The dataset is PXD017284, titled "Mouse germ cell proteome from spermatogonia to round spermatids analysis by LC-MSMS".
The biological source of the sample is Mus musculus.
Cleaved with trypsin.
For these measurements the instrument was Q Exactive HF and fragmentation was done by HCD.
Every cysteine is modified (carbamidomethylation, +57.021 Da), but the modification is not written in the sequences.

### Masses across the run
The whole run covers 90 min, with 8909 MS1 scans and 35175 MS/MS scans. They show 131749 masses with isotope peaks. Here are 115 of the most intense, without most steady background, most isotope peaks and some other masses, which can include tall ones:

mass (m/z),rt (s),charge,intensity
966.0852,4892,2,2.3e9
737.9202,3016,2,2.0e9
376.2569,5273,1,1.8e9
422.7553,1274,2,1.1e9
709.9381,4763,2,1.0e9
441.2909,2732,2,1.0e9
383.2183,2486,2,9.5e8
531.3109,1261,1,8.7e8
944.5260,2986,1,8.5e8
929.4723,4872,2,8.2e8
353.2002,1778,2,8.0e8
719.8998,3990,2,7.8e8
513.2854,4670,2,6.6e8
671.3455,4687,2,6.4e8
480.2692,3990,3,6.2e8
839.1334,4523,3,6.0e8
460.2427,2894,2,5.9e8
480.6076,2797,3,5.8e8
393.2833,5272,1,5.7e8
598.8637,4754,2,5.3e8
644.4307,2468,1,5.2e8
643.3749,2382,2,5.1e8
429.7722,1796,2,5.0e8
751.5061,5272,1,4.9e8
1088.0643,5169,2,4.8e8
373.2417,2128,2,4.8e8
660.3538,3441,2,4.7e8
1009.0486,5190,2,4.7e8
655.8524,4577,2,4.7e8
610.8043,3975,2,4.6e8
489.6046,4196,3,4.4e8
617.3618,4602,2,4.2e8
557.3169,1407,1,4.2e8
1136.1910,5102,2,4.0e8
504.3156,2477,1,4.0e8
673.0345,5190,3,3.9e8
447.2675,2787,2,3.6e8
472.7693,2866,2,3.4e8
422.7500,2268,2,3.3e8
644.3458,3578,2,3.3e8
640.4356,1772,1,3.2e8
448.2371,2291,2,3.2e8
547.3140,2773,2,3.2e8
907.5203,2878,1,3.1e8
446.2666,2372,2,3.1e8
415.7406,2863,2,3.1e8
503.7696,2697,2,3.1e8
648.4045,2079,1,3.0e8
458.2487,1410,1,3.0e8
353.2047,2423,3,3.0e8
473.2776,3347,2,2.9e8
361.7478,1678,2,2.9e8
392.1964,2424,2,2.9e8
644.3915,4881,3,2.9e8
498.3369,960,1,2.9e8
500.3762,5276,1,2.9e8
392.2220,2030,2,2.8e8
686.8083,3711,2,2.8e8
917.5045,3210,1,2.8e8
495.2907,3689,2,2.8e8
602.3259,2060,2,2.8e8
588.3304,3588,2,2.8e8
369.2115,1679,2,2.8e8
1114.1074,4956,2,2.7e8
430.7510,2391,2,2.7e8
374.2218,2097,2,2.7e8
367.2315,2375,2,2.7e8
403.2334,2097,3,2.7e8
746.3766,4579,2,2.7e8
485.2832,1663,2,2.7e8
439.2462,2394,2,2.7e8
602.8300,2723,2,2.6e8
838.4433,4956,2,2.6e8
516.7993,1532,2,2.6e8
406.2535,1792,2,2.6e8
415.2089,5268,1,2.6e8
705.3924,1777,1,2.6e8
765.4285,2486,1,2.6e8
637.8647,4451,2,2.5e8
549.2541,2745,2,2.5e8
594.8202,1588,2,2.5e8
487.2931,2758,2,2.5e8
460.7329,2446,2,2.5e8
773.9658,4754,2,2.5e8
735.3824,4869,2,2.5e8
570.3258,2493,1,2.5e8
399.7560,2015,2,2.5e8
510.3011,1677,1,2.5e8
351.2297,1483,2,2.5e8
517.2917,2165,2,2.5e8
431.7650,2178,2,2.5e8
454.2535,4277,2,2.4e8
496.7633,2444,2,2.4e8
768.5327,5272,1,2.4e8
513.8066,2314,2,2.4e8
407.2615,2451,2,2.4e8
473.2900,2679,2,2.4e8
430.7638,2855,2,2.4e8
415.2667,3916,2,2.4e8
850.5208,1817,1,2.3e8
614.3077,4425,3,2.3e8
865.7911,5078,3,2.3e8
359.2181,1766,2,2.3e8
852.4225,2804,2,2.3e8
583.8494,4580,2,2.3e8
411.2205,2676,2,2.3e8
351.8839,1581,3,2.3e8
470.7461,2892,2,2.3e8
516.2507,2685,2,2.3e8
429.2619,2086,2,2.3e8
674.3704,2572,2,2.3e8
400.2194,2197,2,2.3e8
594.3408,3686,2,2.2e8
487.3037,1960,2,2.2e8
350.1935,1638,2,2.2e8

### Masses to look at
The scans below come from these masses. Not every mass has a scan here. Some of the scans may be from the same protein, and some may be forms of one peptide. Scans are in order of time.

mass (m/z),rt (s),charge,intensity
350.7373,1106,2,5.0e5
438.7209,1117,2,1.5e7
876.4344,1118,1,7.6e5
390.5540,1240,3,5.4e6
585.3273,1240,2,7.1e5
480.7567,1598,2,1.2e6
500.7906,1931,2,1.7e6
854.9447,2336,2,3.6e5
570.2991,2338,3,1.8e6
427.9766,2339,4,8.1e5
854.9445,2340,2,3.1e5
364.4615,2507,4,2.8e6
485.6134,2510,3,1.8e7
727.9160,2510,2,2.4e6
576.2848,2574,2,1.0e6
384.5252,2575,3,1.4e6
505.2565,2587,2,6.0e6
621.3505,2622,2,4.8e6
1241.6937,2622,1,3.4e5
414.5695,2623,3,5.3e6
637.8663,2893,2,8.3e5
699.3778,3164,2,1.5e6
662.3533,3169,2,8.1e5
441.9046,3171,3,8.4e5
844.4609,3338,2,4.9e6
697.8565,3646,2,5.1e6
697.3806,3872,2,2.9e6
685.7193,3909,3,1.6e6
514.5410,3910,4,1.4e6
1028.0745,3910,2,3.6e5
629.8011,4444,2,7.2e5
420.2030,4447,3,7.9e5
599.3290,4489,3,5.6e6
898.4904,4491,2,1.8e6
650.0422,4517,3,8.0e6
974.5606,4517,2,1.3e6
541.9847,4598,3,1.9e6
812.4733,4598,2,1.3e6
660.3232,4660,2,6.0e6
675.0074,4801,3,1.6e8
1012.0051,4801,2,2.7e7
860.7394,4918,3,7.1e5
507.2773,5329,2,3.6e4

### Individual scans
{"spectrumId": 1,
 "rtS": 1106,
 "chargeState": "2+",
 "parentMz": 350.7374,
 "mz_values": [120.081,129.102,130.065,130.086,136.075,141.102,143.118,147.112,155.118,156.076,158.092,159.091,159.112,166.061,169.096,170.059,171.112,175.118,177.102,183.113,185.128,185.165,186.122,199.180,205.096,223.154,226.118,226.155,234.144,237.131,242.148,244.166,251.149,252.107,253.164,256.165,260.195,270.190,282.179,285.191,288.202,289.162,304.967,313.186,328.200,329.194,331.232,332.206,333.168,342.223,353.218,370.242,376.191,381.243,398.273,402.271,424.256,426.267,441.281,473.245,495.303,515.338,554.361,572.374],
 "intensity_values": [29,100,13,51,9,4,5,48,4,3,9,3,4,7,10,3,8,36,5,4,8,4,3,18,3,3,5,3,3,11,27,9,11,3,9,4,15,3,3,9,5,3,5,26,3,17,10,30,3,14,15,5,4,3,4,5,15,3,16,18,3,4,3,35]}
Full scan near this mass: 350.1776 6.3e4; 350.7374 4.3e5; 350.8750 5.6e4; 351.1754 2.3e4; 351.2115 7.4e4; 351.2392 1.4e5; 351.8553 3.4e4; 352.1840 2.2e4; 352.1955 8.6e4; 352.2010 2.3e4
Annotated peaks: 147.112 = y1 +K, 260.195 = y2 +L, 331.232 = y3 +A, 402.271 = y4 +A, 572.374 = y6 +GL, 186.122 = b2 +KG, 370.242 = b4 +LA, 441.281 = b5 +A, 554.361 = b6 +L, 129.102 = y1-H2O, 130.086 = y1-NH3, 169.096 = b2-NH3, 282.179 = b3-NH3, 353.218 = b4-NH3, 424.256 = b5-NH3, 342.223 = precursor-NH3^2+, 242.148 = GLA internal, 256.165 = LAA internal, 313.186 = GLAA internal
Best hit: KGLAALK [confident, 99%]
From: Trifunctional purine biosynthetic protein adenosine-3 (Gart, Q64737)

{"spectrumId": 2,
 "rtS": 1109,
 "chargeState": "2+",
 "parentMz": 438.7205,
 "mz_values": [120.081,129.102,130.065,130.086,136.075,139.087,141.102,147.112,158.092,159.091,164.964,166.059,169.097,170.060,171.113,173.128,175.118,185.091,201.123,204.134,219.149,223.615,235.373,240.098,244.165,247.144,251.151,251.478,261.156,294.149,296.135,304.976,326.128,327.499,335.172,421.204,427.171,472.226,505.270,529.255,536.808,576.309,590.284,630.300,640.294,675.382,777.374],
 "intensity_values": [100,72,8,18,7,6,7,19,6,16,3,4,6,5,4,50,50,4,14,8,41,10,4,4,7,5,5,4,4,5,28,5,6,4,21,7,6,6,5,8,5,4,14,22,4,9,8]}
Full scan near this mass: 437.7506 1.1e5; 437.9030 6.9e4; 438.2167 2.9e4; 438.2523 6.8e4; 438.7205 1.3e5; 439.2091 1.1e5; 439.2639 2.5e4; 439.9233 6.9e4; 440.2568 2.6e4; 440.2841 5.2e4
Annotated peaks: 147.112 = y1 +K, 204.134 = y2 +G, 335.172 = y3 +M, 472.226 = y4 +H, 529.255 = y5 +G, 630.300 = y6 +T, 777.374 = y7 +F, 247.144 = b2 +VF, 129.102 = y1-H2O, 130.086 = y1-NH3, 219.149 = a2, 296.135 = TGH internal, 326.128 = GHM internal, 427.171 = TGHM internal, 120.081 = Imm-F
Best hit: VFTGHMGK [confident, 99%]
From: ATP synthase F(1) complex catalytic subunit beta, mitochondrial (Atp5f1b, P56480)

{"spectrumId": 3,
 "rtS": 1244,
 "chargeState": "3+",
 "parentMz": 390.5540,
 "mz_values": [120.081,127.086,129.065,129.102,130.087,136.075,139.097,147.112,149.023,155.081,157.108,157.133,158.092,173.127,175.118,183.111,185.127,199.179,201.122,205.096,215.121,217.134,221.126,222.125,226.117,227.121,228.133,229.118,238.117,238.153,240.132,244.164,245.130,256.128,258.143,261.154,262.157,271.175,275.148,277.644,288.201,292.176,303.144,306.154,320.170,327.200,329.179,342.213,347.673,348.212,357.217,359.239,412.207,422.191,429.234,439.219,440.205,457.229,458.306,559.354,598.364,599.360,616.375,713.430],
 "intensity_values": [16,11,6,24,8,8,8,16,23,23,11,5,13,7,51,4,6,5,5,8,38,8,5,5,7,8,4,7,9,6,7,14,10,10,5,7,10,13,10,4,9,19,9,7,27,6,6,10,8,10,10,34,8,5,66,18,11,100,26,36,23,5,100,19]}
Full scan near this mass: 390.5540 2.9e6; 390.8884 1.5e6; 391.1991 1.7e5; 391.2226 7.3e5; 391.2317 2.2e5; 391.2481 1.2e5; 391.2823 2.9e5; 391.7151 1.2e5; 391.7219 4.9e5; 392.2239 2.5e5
Annotated peaks: 175.118 = y1 +R, 288.201 = y2 +L, 359.239 = y3 +A, 458.306 = y4 +V, 559.354 = y5 +T, 616.375 = y6 +G, 713.430 = y7 +P, 357.217 = y7^2+, 320.170 = b2 +RY, 457.229 = b3 +H, 229.118 = b3^2+, 277.644 = b4^2+ +P, 306.154 = b5^2+ +G, 157.108 = y1-H2O, 158.092 = y1-NH3, 271.175 = y2-NH3, 342.213 = y3-NH3, 598.364 = y6-H2O, 348.212 = y7-H2O^2+, 303.144 = b2-NH3, 439.219 = b3-H2O, 440.205 = b3-NH3, 347.673 = b6-H2O^2+, 292.176 = a2, 429.234 = a3, 127.086 = PG-CO internal, 155.081 = PG internal, 157.133 = AL-CO internal, 173.127 = TV-CO internal, 183.111 = TV-H2O internal, 185.127 = AL internal, 201.122 = TV internal, 238.117 = PGT-H2O internal, 240.132 = GTV-H2O internal, 256.128 = PGT internal, 258.143 = GTV internal, 329.179 = GTVA internal, 136.075 = Imm-Y
Best hit: RYHPGTVALR [confident, 99%]
From: a variant or close relative of Histone H3.2 (H3c2, P84228)

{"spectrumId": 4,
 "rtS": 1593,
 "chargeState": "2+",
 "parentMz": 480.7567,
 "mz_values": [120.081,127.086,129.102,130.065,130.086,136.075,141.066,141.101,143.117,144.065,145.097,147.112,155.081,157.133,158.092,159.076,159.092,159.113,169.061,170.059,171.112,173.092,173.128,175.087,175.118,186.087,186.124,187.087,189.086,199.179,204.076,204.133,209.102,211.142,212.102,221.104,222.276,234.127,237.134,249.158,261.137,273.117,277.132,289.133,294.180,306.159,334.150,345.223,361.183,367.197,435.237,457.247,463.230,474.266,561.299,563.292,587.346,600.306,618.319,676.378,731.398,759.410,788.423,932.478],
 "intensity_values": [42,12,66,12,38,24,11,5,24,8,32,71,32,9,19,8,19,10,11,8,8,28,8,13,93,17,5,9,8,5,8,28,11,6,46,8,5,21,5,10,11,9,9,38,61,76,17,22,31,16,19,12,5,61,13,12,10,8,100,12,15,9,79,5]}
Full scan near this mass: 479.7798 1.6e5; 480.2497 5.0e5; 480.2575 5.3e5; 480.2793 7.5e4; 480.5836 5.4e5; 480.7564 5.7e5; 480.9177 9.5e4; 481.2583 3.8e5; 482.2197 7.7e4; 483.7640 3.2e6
Annotated peaks: 175.118 = y1 +R, 345.223 = y3 +GI, 474.266 = y4 +E, 561.299 = y5 +S, 618.319 = y6 +G, 731.398 = y7 +L, 788.423 = y8 +G, 173.092 = b2 +AT, 158.092 = y1-NH3, 600.306 = y6-H2O, 155.081 = b2-H2O, 212.102 = b3-H2O, 145.097 = a2
Best hit: ATGLGSEGIR [confident, 99%]
From: Pleckstrin homology domain containing, family G (with RhoGef domain) member 4 (Plekhg4, A0A1L1SU27)

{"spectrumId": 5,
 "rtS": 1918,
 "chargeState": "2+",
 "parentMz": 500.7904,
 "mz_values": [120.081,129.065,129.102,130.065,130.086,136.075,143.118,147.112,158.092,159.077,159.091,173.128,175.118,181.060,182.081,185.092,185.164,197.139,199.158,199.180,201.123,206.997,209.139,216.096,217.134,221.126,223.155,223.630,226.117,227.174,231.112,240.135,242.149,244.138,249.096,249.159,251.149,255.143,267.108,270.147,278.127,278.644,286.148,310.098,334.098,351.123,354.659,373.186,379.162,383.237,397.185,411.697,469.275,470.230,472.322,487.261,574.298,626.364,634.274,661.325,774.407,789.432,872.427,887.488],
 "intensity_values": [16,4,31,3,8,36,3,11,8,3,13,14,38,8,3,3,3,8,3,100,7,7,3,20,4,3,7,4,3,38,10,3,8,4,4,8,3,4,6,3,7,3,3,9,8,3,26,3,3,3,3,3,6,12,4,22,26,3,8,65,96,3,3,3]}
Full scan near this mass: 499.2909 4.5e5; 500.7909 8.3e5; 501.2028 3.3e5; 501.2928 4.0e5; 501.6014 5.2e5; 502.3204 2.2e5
Annotated peaks: 175.118 = y1 +R, 487.261 = y4 +PSQ, 574.298 = y5 +S, 661.325 = y6 +S, 774.407 = y7 +I, 887.488 = y8 +I, 227.174 = b2 +LI, 158.092 = y1-NH3, 286.148 = y2-NH3, 373.186 = y3-NH3, 470.230 = y4-NH3, 278.644 = y5-H2O^2+, 199.180 = a2, 173.128 = IS-CO internal, 185.092 = SP internal, 201.123 = IS internal, 216.096 = SQ internal
Best hit: LIISSPSQR [confident, 99%]
From: Histone-lysine N-methyltransferase NSD3 (Nsd3, Q6P2L6)

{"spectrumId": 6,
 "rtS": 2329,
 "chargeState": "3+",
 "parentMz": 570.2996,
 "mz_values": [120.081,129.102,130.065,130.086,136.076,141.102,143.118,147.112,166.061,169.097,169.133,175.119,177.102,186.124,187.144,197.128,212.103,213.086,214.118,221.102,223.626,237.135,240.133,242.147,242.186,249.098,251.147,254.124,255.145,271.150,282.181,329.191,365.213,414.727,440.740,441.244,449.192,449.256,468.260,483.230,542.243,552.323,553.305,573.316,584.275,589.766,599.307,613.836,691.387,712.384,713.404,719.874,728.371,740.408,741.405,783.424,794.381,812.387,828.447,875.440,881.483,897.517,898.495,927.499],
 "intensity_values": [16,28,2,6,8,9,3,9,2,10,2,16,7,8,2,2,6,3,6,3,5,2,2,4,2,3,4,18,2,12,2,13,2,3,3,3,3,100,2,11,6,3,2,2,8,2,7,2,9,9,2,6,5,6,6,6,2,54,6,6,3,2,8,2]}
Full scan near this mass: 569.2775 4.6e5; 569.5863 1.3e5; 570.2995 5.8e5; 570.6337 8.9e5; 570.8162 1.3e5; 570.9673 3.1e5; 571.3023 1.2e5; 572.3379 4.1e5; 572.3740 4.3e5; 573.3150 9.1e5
Annotated peaks: 175.119 = y1 +R, 329.191 = y3 +PG, 365.213 = y6^2+ +LMR, 449.256 = y8^2+ +PA, 613.836 = y11^2+ +TLD, 719.874 = y13^2+ +PD, 271.150 = b2 +NR, 483.230 = b4 +PD, 584.275 = b5 +T, 812.387 = b7 +LD, 599.307 = y5-NH3, 712.384 = y6-NH3, 783.424 = y7-NH3, 440.740 = y8-NH3^2+, 254.124 = b2-NH3, 794.381 = b7-H2O, 141.102 = PA-CO internal, 169.097 = PA internal, 213.086 = PD internal, 282.181 = PAL internal, 542.243 = PDTLD internal
Best hit: NRPDTLDPALMRPGR [confident, 99%]
From: 26S proteasome regulatory subunit 7 (Psmc2, P46471)

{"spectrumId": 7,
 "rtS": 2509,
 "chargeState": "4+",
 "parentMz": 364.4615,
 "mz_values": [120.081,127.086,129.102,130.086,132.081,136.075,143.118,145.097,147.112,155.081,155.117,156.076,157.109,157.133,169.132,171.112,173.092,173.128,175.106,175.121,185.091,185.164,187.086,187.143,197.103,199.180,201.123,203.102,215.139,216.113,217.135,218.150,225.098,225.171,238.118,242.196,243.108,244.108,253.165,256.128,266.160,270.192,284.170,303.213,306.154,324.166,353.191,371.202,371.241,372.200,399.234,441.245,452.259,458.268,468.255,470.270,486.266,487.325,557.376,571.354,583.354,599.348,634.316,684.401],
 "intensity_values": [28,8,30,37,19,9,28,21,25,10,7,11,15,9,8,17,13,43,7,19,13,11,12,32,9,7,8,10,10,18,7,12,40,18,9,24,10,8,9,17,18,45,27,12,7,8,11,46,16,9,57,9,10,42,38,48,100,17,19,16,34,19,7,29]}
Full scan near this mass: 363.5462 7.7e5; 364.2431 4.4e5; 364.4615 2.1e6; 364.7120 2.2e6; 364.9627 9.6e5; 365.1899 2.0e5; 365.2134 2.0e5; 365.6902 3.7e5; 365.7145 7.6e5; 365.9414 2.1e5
Annotated peaks: 147.112 = y1 +K, 284.170 = y2 +H, 371.202 = y3 +S, 470.270 = y4 +V, 583.354 = y5 +L, 684.401 = y6 +T, 270.192 = b2 +RL, 399.234 = b3 +E, 486.266 = b4 +S, 599.348 = b5 +I, 129.102 = y1-H2O, 130.086 = y1-NH3, 266.160 = y2-H2O, 353.191 = y3-H2O, 452.259 = y4-H2O, 253.165 = b2-NH3, 127.086 = b2-NH3^2+, 468.255 = b4-H2O, 242.196 = a2, 371.241 = a3, 458.268 = a4, 571.354 = a5, 145.097 = AT-CO internal, 155.081 = AT-H2O internal, 173.092 = AT internal, 173.128 = SI-CO internal, 175.106 = TT-CO internal, 185.091 = TT-H2O internal, 187.143 = TL-CO internal, 197.103 = SH-CO internal, 201.123 = SI internal, 203.102 = TT internal, 215.139 = TL internal, 225.098 = SH internal, 306.154 = VSH-H2O internal, 324.166 = VSH internal
Best hit: RLESIATTLVSHK [confident, 99%]
From: Rabankyrin-5 (Ankfy1, Q810B6)

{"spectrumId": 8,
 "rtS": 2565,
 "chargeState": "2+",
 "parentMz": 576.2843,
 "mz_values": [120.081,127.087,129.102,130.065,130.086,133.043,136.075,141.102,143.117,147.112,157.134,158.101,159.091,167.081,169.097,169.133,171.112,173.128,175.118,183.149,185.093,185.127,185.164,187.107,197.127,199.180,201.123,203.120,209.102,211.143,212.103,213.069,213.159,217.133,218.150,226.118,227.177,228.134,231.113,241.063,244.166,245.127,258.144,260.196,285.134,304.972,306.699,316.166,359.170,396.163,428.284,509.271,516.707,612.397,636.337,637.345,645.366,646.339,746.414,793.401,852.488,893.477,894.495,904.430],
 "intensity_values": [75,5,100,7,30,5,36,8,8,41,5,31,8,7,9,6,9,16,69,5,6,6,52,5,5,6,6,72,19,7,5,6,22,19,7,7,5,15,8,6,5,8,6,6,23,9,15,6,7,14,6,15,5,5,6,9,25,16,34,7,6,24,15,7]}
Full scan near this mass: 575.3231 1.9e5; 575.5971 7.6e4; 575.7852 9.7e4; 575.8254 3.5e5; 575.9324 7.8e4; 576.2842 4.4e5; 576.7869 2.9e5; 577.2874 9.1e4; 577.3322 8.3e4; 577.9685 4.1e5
Annotated peaks: 147.112 = y1 +K, 509.271 = y4 +FTN, 646.339 = y5 +H, 793.401 = y6 +F, 231.113 = b2 +MV, 359.170 = b3 +Q, 129.102 = y1-H2O, 130.086 = y1-NH3, 904.430 = y7-NH3, 203.120 = a2, 120.081 = Imm-F
Best hit: MVQFHFTNK [confident, 99%]
From: Mediator of RNA polymerase II transcription subunit 25 (Med25, Q8VCB2)

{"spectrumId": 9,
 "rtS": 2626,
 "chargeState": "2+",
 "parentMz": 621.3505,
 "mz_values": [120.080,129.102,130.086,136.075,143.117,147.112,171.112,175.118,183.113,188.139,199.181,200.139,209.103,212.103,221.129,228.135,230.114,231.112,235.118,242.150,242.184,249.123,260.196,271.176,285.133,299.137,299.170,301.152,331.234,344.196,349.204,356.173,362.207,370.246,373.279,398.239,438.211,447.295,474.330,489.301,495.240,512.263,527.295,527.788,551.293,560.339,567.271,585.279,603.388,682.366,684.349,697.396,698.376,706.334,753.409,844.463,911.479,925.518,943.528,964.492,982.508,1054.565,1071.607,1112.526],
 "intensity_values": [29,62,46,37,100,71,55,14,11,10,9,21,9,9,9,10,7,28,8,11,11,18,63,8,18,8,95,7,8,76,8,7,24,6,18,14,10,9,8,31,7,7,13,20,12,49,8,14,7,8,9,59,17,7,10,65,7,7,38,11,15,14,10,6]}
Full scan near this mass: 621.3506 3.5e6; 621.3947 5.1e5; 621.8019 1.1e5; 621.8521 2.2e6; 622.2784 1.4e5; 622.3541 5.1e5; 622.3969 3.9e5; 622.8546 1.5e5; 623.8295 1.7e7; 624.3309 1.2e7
Annotated peaks: 147.112 = y1 +K, 260.196 = y2 +L, 331.234 = y3 +A, 489.301 = y5 +GT, 560.339 = y6 +A, 697.396 = y7 +H, 349.204 = y7^2+, 844.463 = y8 +F, 943.528 = y9 +V, 171.112 = b2 +GL, 299.170 = b3 +Q, 398.239 = b4 +V, 682.366 = b6 +FH, 753.409 = b7 +A, 911.479 = b9 +GT, 982.508 = b10 +A, 129.102 = y1-H2O, 130.086 = y1-NH3, 242.184 = y2-H2O, 925.518 = y9-H2O, 1054.565 = y10-NH3, 527.788 = y10-NH3^2+, 527.295 = b5-H2O, 964.492 = b10-H2O, 143.117 = a2, 271.176 = a3, 370.246 = a4, 200.139 = QV-CO internal, 209.103 = HA internal, 212.103 = AGT-H2O internal, 228.135 = QV internal, 230.114 = AGT internal, 242.150 = LQ internal, 285.133 = FH internal, 301.152 = AGTA internal, 356.173 = FHA internal, 512.263 = QVFH internal, 120.080 = Imm-F
Best hit: GLQVFHAGTALK [confident, 99%]
From: Trifunctional purine biosynthetic protein adenosine-3 (Gart, Q64737)

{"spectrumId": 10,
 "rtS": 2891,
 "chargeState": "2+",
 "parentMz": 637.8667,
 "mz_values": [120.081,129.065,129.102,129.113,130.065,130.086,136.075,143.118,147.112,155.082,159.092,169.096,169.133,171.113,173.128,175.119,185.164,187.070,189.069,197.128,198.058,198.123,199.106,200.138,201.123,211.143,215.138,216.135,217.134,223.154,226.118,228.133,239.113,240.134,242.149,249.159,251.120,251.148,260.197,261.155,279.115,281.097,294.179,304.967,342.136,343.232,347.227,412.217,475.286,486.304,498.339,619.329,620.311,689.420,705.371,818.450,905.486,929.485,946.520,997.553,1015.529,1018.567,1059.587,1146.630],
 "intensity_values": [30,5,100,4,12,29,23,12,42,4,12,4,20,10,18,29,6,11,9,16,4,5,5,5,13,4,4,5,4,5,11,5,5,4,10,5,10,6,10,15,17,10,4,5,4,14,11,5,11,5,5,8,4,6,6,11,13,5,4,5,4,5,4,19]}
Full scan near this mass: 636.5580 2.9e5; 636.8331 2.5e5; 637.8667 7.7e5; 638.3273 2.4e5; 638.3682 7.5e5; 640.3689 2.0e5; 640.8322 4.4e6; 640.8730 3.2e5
Annotated peaks: 147.112 = y1 +K, 260.197 = y2 +L, 347.227 = y3 +S, 475.286 = y4 +Q, 689.420 = y6 +TI, 818.450 = y7 +E, 946.520 = y8 +Q, 1059.587 = y9 +L, 1146.630 = y10 +S, 216.135 = b2 +KS, 1015.529 = b9, 129.102 = y1-H2O, 130.086 = y1-NH3, 929.485 = y8-NH3, 198.123 = b2-H2O, 199.106 = b2-NH3
Best hit: KSLQETIQSLK [confident, 99%]
From: Transmembrane protein 214 (Tmem214, Q8BM55)

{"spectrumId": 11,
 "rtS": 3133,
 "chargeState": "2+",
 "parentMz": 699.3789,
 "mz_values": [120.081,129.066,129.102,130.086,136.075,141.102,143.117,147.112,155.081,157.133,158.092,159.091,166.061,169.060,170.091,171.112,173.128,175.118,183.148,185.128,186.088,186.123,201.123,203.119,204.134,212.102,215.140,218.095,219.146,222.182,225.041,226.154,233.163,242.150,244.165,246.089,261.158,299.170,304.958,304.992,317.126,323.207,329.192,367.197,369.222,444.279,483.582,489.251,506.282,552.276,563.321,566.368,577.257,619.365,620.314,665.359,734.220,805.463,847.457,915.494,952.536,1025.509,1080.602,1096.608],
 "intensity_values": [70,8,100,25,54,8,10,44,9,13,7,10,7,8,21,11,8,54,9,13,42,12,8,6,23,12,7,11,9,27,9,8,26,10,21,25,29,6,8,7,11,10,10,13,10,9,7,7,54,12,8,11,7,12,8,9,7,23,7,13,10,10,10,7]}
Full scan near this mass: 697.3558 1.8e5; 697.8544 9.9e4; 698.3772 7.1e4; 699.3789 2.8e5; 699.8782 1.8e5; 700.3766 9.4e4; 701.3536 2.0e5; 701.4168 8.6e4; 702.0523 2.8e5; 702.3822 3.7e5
Annotated peaks: 147.112 = y1 +K, 204.134 = y2 +G, 367.197 = y3 +Y, 552.276 = y5 +GQ, 665.359 = y6 +L, 915.494 = y8 +HI, 563.321 = y10^2+ +PL, 186.088 = b2 +GQ, 620.314 = b6, 129.102 = y1-H2O, 130.086 = y1-NH3, 186.123 = y2-H2O, 506.282 = y9-NH3^2+, 169.060 = b2-NH3, 158.092 = a2, 299.170 = LGQ internal, 136.075 = Imm-Y
Best hit: GQSPLHILGQYGK [probable, 95%]
From: Rabankyrin-5 (Ankfy1, Q810B6)

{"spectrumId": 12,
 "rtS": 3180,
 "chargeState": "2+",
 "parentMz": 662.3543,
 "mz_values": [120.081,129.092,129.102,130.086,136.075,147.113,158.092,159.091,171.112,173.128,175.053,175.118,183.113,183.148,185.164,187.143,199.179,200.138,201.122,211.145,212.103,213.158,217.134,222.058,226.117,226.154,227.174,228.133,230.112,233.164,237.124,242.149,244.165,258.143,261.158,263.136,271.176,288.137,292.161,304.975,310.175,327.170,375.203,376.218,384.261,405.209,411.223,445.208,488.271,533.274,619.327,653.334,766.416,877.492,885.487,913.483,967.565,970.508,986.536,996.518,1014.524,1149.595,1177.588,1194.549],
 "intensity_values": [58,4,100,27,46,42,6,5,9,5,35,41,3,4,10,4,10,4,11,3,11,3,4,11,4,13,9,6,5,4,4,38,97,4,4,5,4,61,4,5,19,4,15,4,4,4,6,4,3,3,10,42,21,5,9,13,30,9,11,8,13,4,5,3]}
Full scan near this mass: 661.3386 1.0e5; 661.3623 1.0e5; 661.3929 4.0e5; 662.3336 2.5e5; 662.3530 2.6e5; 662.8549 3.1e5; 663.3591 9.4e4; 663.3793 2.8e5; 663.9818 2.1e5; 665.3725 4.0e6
Annotated peaks: 147.113 = y1 +K, 310.175 = y2 +Y, 411.223 = y3 +T, 653.334 = b7, 327.170 = b7^2+, 766.416 = b8 +I, 913.483 = b9 +F, 1014.524 = b10 +T, 1177.588 = b11 +Y, 129.102 = y1-H2O, 130.086 = y1-NH3, 292.161 = y2-H2O, 1149.595 = y11-H2O, 375.203 = b8-NH3^2+, 996.518 = b10-H2O, 885.487 = a9, 986.536 = a10, 226.117 = GPA internal, 228.133 = AGV internal, 120.081 = Imm-F, 136.075 = Imm-Y
Best hit: RGPAGVDIFTYK [confident, 99%]
From: Pleckstrin homology domain containing, family G (with RhoGef domain) member 4 (Plekhg4, A0A1L1SU27)

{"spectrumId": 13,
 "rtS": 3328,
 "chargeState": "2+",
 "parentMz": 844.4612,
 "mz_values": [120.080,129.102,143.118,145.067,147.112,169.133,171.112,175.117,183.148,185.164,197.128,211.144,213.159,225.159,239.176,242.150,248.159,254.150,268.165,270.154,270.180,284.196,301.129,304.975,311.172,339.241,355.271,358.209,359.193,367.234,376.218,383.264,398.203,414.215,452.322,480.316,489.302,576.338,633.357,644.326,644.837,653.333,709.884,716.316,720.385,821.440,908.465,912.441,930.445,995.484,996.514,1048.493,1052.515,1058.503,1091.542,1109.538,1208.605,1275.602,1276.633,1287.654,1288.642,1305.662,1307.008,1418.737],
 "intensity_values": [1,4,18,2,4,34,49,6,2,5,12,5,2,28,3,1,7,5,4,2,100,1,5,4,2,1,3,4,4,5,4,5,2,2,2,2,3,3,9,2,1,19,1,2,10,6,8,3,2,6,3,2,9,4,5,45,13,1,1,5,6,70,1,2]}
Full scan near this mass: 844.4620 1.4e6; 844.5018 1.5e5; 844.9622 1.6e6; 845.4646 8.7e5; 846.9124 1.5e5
Annotated peaks: 147.112 = y1 +K, 248.159 = y2 +T, 376.218 = y3 +Q, 489.302 = y4 +L, 576.338 = y5 +S, 633.357 = y6 +G, 720.385 = y7 +S, 821.440 = y8 +T, 908.465 = y9 +S, 1052.515 = y11 +GS, 1109.538 = y12 +G, 1208.605 = y13 +V, 1305.662 = y14 +P, 653.333 = y14^2+, 1418.737 = y15 +L, 171.112 = b2 +GL, 270.180 = b3 +V, 383.264 = b4 +L, 480.316 = b5 +P, 129.102 = y1-H2O, 358.209 = y3-H2O, 359.193 = y3-NH3, 1091.542 = y12-H2O, 1287.654 = y14-H2O, 1288.642 = y14-NH3, 644.326 = y14-H2O^2+, 143.118 = a2, 355.271 = a4, 452.322 = a5, 169.133 = PV-CO internal, 183.148 = LP-CO internal, 185.164 = LV-CO internal, 197.128 = PV internal, 211.144 = LP internal, 213.159 = LV internal, 242.150 = LQ internal, 254.150 = PVG internal, 311.172 = PVGG internal, 367.234 = LPVG internal, 398.203 = PVGGS internal
Best hit: GLVLPVGGSSTSGSLQTK [confident, 99%]
From: Mediator of RNA polymerase II transcription subunit 25 (Med25, Q8VCB2)

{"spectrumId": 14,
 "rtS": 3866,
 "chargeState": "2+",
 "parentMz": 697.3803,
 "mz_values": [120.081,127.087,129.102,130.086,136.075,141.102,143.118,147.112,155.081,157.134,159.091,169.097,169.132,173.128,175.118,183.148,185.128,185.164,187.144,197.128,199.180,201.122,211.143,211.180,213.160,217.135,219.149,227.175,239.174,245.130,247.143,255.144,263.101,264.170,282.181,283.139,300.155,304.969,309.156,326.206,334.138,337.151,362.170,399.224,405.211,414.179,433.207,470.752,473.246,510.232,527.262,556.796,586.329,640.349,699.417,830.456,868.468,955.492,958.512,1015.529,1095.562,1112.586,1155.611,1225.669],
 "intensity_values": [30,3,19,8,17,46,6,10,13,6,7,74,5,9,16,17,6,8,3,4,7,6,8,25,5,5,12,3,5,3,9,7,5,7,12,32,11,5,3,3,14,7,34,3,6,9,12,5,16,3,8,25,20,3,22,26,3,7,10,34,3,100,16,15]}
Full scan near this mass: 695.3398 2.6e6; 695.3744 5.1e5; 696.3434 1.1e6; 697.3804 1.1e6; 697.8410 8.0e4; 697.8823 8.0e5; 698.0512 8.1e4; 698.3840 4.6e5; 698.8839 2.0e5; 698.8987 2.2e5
Annotated peaks: 175.118 = y1 +R, 473.246 = y5, 586.329 = y6 +L, 699.417 = y7 +L, 830.456 = y8 +M, 958.512 = y9 +Q, 1015.529 = y10 +G, 1112.586 = y11 +P, 556.796 = y11^2+, 1225.669 = y12 +L, 169.097 = b2 +AP, 282.181 = b3 +L, 255.144 = y2-NH3, 470.752 = y9-H2O^2+, 1095.562 = y11-NH3, 264.170 = b3-H2O, 141.102 = a2, 127.087 = PG-CO internal, 155.081 = PG internal, 173.128 = LS-CO internal, 183.148 = PL-CO internal, 199.180 = LL-CO internal, 201.122 = LS internal, 211.143 = PL internal, 217.135 = ML-CO internal, 227.175 = LL internal, 245.130 = ML internal, 283.139 = PGQ internal, 414.179 = PGQM internal, 527.262 = PGQML internal, 640.349 = PGQMLL internal
Best hit: APLPGQMLLSGGPR [confident, 99%]
From: Mediator of RNA polymerase II transcription subunit 25 (Med25, Q8VCB2)

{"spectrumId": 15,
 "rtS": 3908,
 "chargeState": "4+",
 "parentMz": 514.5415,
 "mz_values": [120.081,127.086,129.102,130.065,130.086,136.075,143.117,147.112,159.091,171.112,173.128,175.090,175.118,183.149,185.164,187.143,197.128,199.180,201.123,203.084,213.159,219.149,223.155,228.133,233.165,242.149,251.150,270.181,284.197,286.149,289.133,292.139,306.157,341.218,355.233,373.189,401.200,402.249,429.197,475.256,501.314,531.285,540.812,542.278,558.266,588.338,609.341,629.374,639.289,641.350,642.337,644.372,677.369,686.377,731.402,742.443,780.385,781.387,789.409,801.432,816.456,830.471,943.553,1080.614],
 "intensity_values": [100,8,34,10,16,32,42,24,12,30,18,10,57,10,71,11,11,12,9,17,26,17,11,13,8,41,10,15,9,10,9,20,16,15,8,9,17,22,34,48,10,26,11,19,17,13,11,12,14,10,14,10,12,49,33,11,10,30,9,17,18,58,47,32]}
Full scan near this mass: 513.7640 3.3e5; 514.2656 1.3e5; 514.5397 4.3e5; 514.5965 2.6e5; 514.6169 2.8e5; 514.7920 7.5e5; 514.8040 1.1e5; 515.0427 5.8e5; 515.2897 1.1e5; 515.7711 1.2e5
Annotated peaks: 175.118 = y1 +R, 402.249 = y3 +VQ, 531.285 = y4 +E, 644.372 = y5 +I, 731.402 = y6 +S, 830.471 = y7 +V, 943.553 = y8 +I, 1080.614 = y9 +H, 540.812 = y9^2+, 609.341 = y10^2+ +H, 686.377 = y12^2+ +PG, 801.432 = y14^2+ +MV, 213.159 = b2 +VL, 270.181 = b3 +G, 286.149 = y2-NH3, 677.369 = y12-H2O^2+, 185.164 = a2, 242.149 = GLA internal, 284.197 = LGL internal, 292.139 = PGH internal, 355.233 = LGLA internal, 373.189 = GLAM internal, 429.197 = PGHH internal, 542.278 = PGHHI internal, 641.350 = PGHHIV internal
Best hit: VLGLAMVPGHHIVSIEVQR [confident, 99%]
From: N-alpha-acetyltransferase 38, NatC auxiliary subunit (Naa38, Q9D2U5)

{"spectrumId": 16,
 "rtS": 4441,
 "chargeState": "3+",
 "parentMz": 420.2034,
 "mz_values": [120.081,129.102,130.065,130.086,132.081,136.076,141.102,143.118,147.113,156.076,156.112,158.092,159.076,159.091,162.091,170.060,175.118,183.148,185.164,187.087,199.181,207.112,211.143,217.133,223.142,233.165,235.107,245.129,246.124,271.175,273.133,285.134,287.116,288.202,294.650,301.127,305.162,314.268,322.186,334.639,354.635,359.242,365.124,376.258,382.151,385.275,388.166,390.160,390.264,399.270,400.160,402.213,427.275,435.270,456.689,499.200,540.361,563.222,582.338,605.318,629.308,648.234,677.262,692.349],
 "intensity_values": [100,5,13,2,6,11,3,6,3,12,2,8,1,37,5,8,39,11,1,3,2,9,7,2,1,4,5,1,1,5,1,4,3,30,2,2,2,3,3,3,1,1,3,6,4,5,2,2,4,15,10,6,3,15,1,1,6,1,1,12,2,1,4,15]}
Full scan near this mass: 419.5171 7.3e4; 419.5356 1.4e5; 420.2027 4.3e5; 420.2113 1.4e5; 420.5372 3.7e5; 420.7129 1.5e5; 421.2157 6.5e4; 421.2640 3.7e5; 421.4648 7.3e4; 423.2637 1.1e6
Annotated peaks: 175.118 = y1 +R, 288.202 = y2 +L, 435.270 = y3 +F, 582.338 = y4 +F, 400.160 = b3 +DFH, 563.222 = b4 +Y, 677.262 = b5 +N, 158.092 = y1-NH3, 271.175 = y2-NH3, 382.151 = b3-H2O, 235.107 = a2, 273.133 = HY-CO internal, 285.134 = FH internal, 301.127 = HY internal, 120.081 = Imm-F, 136.076 = Imm-Y
Best hit: DFHYNFFLR [confident, 99%]
From: Pleckstrin homology domain containing, family G (with RhoGef domain) member 4 (Plekhg4, A0A1L1SU27)

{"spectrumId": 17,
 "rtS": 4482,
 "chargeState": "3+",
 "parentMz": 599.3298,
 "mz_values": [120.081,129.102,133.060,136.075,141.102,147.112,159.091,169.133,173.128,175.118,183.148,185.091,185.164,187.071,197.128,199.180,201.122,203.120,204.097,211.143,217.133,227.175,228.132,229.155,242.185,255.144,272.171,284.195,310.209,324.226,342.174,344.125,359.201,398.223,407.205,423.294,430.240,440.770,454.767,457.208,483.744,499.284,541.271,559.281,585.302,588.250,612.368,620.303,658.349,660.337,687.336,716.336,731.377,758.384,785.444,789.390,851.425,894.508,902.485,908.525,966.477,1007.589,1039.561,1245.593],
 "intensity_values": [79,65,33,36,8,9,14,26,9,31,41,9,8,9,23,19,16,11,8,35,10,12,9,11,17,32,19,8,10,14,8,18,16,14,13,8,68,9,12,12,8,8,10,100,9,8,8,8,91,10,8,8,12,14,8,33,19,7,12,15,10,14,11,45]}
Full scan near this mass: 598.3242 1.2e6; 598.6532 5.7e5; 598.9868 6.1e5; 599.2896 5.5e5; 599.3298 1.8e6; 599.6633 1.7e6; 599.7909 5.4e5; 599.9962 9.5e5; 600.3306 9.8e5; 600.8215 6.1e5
Annotated peaks: 175.118 = y1 +R, 272.171 = y2 +P, 359.201 = y3 +S, 430.240 = y4 +A, 559.281 = y5 +E, 658.349 = y6 +V, 789.390 = y7 +M, 1245.593 = y11, 197.128 = b2 +VP, 310.209 = b3 +I, 423.294 = b4 +L, 894.508 = b8, 1007.589 = b9 +L, 255.144 = y2-NH3, 342.174 = y3-NH3, 541.271 = y5-H2O, 169.133 = a2, 183.148 = PI-CO internal, 185.091 = SP internal, 199.180 = IL-CO internal, 211.143 = PI internal, 227.175 = IL internal, 242.185 = LK internal, 324.226 = PIL internal, 344.125 = PMD internal, 457.208 = PMDL internal, 588.250 = PMDLM internal
Best hit: VPILKPMDLMVEASPR [confident, 99%]
From: Serine/threonine-protein phosphatase 2A 55 kDa regulatory subunit B delta isoform (Ppp2r2d, Q925E7)

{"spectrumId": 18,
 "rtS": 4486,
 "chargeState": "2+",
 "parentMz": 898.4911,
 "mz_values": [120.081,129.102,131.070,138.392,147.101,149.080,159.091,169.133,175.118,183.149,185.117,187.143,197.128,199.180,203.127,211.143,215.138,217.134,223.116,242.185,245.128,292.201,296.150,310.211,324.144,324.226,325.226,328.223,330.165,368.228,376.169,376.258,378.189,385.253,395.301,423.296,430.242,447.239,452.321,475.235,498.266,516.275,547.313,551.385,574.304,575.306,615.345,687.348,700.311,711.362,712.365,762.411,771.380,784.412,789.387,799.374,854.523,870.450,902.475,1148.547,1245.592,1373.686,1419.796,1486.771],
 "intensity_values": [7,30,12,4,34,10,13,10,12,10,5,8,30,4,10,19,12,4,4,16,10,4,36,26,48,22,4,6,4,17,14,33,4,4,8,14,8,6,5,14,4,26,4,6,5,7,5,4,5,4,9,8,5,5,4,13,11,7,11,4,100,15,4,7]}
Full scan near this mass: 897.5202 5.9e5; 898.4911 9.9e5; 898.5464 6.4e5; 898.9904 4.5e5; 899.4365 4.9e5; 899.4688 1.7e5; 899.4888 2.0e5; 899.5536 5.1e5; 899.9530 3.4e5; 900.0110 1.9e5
The same neutral mass as scan 17, in a different charge state and at about the same time. The peaks in common include that scan's b2, b3, b4, y1, y4, y7 and y11.
Annotated peaks: 175.118 = y1 +R, 430.242 = y4 +ASP, 789.387 = y7 +MVE, 902.475 = y8 +L, 1148.547 = y10 +MD, 1245.592 = y11 +P, 1373.686 = y12 +K, 687.348 = y12^2+, 1486.771 = y13 +L, 197.128 = b2 +VP, 310.211 = b3 +I, 423.296 = b4 +L, 551.385 = b5 +K, 771.380 = y7-H2O, 292.201 = b3-H2O, 169.133 = a2, 395.301 = a4, 324.226 = PIL internal, 452.321 = PILK internal
Best hit: VPILKPMDLMVEASPR [confident, 99%]
From: Serine/threonine-protein phosphatase 2A 55 kDa regulatory subunit B delta isoform (Ppp2r2d, Q925E7)

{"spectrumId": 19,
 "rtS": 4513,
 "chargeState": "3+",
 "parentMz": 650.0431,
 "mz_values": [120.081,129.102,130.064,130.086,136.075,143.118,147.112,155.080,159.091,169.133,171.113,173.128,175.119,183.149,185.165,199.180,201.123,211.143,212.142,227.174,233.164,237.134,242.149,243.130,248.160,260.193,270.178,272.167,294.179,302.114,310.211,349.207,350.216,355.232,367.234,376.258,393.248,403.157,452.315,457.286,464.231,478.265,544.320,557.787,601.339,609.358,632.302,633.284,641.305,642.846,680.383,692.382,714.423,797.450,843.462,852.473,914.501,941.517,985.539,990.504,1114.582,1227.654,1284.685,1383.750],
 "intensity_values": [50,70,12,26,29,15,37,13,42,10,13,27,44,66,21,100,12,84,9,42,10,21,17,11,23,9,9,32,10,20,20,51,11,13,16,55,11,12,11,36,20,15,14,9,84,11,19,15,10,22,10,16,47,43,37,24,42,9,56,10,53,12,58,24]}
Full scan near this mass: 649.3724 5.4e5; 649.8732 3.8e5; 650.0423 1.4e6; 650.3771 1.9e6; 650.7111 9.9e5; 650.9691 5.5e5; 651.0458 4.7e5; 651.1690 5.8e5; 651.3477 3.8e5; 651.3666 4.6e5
Annotated peaks: 175.119 = y1 +R, 457.286 = y4 +PGK, 544.320 = y5 +S, 601.339 = y6 +G, 714.423 = y7 +L, 843.462 = y8 +E, 914.501 = y9 +A, 985.539 = y10 +A, 1114.582 = y11 +E, 1227.654 = y12 +L, 1284.685 = y13 +G, 642.846 = y13^2+, 1383.750 = y14 +V, 692.382 = y14^2+, 797.450 = y16^2+ +PL, 227.174 = b2 +LL, 355.232 = b3 +Q, 852.473 = y17-H2O^2+, 199.180 = a2, 143.118 = GL-CO internal, 155.080 = PG internal, 171.113 = GL internal, 183.149 = PL-CO internal, 211.143 = PL internal, 242.149 = LQ internal, 270.178 = LVG internal, 310.211 = PLV internal, 367.234 = PLVG internal, 609.358 = PLVGLE internal
Best hit: LLQPLVGLEAAELGSPGKR [confident, 99%]
From: Pleckstrin homology domain containing, family G (with RhoGef domain) member 4 (Plekhg4, A0A1L1SU27)

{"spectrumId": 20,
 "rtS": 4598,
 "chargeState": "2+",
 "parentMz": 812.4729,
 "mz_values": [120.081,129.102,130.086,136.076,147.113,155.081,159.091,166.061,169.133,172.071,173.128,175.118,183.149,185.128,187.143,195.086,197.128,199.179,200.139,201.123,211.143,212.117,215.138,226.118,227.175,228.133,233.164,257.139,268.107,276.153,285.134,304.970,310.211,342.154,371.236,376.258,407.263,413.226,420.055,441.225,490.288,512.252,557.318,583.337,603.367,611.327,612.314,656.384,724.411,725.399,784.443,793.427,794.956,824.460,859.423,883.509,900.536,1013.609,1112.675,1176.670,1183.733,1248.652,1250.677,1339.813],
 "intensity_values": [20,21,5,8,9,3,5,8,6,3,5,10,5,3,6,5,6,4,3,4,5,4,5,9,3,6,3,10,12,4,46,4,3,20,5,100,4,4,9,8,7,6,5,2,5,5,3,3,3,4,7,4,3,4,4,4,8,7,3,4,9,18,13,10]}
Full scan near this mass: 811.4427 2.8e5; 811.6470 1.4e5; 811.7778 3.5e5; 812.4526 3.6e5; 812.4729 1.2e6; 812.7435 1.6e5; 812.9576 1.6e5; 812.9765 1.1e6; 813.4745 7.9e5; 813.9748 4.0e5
Annotated peaks: 147.113 = y1 +K, 276.153 = y2 +E, 490.288 = y4 +TI, 603.367 = y5 +L, 407.263 = y7^2+ +PL, 900.536 = y8 +S, 1013.609 = y9 +L, 1112.675 = y10 +V, 1183.733 = y11 +A, 1339.813 = y13 +GV, 285.134 = b2 +FH, 342.154 = b3 +G, 441.225 = b4 +V, 512.252 = b5 +A, 611.327 = b6 +V, 724.411 = b7 +L, 129.102 = y1-H2O, 130.086 = y1-NH3, 371.236 = y3-H2O, 883.509 = y8-NH3, 793.427 = b8-H2O, 257.139 = a2, 413.226 = a4, 228.133 = GVA internal, 120.081 = Imm-F
Best hit: FHGVAVLSPLLTIEK [confident, 99%]
From: Centriolar coiled-coil protein of 110 kDa (Ccp110, Q7TSH4)

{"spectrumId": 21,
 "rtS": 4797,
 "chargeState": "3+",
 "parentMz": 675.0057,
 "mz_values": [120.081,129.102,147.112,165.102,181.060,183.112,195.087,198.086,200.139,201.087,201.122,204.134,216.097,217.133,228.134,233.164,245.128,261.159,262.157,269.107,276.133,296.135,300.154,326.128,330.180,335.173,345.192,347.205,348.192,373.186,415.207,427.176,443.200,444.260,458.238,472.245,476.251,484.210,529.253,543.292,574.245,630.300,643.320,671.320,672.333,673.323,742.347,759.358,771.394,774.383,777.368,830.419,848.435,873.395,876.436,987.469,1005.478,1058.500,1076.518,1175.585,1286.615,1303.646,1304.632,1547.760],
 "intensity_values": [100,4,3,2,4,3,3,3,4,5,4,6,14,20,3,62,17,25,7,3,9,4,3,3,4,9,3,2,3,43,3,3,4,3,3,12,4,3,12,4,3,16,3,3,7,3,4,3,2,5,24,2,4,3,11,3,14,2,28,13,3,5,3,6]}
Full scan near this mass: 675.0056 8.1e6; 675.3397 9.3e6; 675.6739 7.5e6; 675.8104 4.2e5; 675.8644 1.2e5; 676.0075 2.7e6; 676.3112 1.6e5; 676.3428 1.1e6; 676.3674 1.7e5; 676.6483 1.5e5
Relative to scan 2, the neutral mass is about 1146.57 Da heavier. Shared peaks include that scan's y1, y2, y3, y5, y6 and y7.
Annotated peaks: 147.112 = y1 +K, 204.134 = y2 +G, 335.173 = y3 +M, 529.253 = y5 +GH, 630.300 = y6 +T, 777.368 = y7 +F, 876.436 = y8 +V, 1005.478 = y9 +E, 1076.518 = y10 +A, 1175.585 = y11 +V, 1303.646 = y12 +Q, 1547.760 = y14 +PF, 774.383 = y14^2+, 261.159 = b2 +FL, 348.192 = b3 +S, 476.251 = b4 +Q, 848.435 = b7 +PFQ, 129.102 = y1-H2O, 759.358 = y7-H2O, 987.469 = y9-H2O, 1058.500 = y10-H2O, 1286.615 = y12-NH3, 643.320 = y12-H2O^2+, 330.180 = b3-H2O, 458.238 = b4-H2O, 830.419 = b7-H2O, 233.164 = a2, 183.112 = LS-H2O internal, 195.087 = GH internal, 198.086 = SQ-H2O internal, 200.139 = QV-CO internal, 201.087 = AE internal, 201.122 = LS internal, 216.097 = SQ internal, 217.133 = PF-CO internal, 228.134 = QV internal, 245.128 = PF internal, 269.107 = HM internal, 276.133 = FQ internal, 296.135 = TGH internal, 300.154 = VAE internal, 326.128 = GHM internal, 373.186 = QPF internal, 427.176 = TGHM internal, 443.200 = FTGH internal, 543.292 = PFQVA internal, 672.333 = PFQVAE internal, 120.081 = Imm-F
Best hit: FLSQPFQVAEVFTGHMGK [confident, 99%]
From: ATP synthase F(1) complex catalytic subunit beta, mitochondrial (Atp5f1b, P56480)

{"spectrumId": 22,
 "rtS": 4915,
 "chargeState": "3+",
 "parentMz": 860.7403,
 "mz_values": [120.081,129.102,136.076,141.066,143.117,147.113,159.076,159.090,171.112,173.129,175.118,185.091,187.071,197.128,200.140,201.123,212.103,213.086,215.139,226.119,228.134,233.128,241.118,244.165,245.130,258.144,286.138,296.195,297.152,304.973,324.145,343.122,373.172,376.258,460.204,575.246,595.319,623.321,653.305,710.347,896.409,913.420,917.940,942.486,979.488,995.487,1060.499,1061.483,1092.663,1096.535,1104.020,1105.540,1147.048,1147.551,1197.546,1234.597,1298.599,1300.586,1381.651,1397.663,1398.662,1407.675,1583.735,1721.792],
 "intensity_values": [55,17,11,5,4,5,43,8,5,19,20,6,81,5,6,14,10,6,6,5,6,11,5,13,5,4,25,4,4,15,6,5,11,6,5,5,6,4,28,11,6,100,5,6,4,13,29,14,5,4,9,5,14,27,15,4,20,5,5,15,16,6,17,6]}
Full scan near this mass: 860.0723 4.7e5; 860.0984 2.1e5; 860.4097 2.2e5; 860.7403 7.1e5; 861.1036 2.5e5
Annotated peaks: 175.118 = y1 +R, 653.305 = y5, 913.420 = y7 +PY, 1060.499 = y8 +F, 1197.546 = y9 +H, 1298.599 = y10 +T, 1397.663 = y11 +V, 1583.735 = y12 +W, 1147.048 = y19^2+, 187.071 = b2 +DA, 286.138 = b3 +V, 373.172 = b4 +S, 995.487 = b10, 1381.651 = b13 +WVT, 159.076 = a2, 258.144 = a3, 143.117 = AV-CO internal, 171.112 = AV internal, 173.129 = VT-CO internal, 201.123 = VT internal, 245.130 = FP internal, 324.145 = HW internal, 120.081 = Imm-F, 136.076 = Imm-Y, 159.090 = Imm-W, 1147.551 = y19^2+ iso1, 1398.662 = y11 iso1
Best hit: DAVSGSEVLHWVTHFPYPMYSR at M+2 [confident, 99%]
From: StAR-related lipid transfer protein 7, mitochondrial (Stard7, Q8R1R3)

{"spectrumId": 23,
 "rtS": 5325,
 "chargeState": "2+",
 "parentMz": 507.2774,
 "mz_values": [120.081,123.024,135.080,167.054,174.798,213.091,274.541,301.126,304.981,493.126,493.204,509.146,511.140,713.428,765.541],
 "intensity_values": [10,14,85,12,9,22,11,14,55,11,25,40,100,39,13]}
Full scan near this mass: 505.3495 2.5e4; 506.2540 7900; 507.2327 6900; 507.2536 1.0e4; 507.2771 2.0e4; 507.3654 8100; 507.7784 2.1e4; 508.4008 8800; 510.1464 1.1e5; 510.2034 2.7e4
Annotated peaks: 713.428 = y7, 301.126 = b2 +YH
Best hit: YHPGTVALR [possible, 60%]
From: a variant or close relative of Histone H3.2 (H3c2, P84228), if the peptide is right

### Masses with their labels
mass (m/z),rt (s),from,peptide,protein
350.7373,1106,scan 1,KGLAALK,Gart
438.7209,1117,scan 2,VFTGHMGK,Atp5f1b
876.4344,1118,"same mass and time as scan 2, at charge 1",VFTGHMGK,Atp5f1b
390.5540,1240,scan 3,RYHPGTVALR,a variant or close relative of H3c2
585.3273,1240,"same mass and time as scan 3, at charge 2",RYHPGTVALR,a variant or close relative of H3c2
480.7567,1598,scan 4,ATGLGSEGIR,Plekhg4
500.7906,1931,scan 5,LIISSPSQR,Nsd3
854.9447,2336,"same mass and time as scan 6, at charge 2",NRPDTLDPALMRPGR,Psmc2
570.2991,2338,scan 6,NRPDTLDPALMRPGR,Psmc2
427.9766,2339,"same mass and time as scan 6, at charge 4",NRPDTLDPALMRPGR,Psmc2
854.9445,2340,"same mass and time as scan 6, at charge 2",NRPDTLDPALMRPGR,Psmc2
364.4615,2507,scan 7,RLESIATTLVSHK,Ankfy1
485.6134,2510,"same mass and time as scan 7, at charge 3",RLESIATTLVSHK,Ankfy1
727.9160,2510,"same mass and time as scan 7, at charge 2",RLESIATTLVSHK,Ankfy1
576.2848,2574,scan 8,MVQFHFTNK,Med25
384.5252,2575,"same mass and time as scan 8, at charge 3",MVQFHFTNK,Med25
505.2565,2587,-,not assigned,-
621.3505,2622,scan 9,GLQVFHAGTALK,Gart
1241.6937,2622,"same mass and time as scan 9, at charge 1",GLQVFHAGTALK,Gart
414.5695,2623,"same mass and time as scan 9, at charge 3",GLQVFHAGTALK,Gart
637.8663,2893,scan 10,KSLQETIQSLK,Tmem214
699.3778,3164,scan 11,GQSPLHILGQYGK,Ankfy1
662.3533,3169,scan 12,RGPAGVDIFTYK,Plekhg4
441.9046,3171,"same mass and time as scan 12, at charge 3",RGPAGVDIFTYK,Plekhg4
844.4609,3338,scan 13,GLVLPVGGSSTSGSLQTK,Med25
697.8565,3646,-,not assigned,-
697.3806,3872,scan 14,APLPGQMLLSGGPR,Med25
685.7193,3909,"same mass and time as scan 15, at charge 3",VLGLAMVPGHHIVSIEVQR,Naa38
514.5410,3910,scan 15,VLGLAMVPGHHIVSIEVQR,Naa38
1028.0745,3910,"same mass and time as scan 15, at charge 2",VLGLAMVPGHHIVSIEVQR,Naa38
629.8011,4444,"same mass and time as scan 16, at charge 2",DFHYNFFLR,Plekhg4
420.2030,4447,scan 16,DFHYNFFLR,Plekhg4
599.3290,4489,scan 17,VPILKPMDLMVEASPR,Ppp2r2d
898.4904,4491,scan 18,VPILKPMDLMVEASPR,Ppp2r2d
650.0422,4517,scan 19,LLQPLVGLEAAELGSPGKR,Plekhg4
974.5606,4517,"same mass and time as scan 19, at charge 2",LLQPLVGLEAAELGSPGKR,Plekhg4
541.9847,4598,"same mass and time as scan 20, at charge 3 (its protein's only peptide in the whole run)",FHGVAVLSPLLTIEK,Ccp110 (rests on one peptide)
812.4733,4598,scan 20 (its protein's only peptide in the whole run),FHGVAVLSPLLTIEK,Ccp110 (rests on one peptide)
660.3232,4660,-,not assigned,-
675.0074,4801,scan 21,FLSQPFQVAEVFTGHMGK,Atp5f1b
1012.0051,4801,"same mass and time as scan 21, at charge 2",FLSQPFQVAEVFTGHMGK,Atp5f1b
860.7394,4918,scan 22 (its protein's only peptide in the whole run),DAVSGSEVLHWVTHFPYPMYSR at M+2,Stard7 (rests on one peptide)
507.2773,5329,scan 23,YHPGTVALR (uncertain),"a variant or close relative of H3c2, if the peptide is right"

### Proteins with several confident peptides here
- Scans 1 and 9: 2 peptides of Trifunctional purine biosynthetic protein adenosine-3 (Gart, Q64737). These scans cover residues 364-375 and 405-411 of its 1010 residues.
- Scans 2 and 21: 2 peptides of ATP synthase F(1) complex catalytic subunit beta, mitochondrial (Atp5f1b, P56480). These scans cover residues 463-480 of its 529 residues.
- Scans 4, 12, 16 and 19: 4 peptides of Pleckstrin homology domain containing, family G (with RhoGef domain) member 4 (Plekhg4, A0A1L1SU27). These scans cover residues 540-558, 641-650, 816-824 and 989-1000 of its 1217 residues.
- Scans 7 and 11: 2 peptides of Rabankyrin-5 (Ankfy1, Q810B6). These scans cover residues 267-279 and 1006-1018 of its 1169 residues.
- Scans 8, 13 and 14: 3 peptides of Mediator of RNA polymerase II transcription subunit 25 (Med25, Q8VCB2). These scans cover residues 225-242, 470-478 and 710-723 of its 745 residues.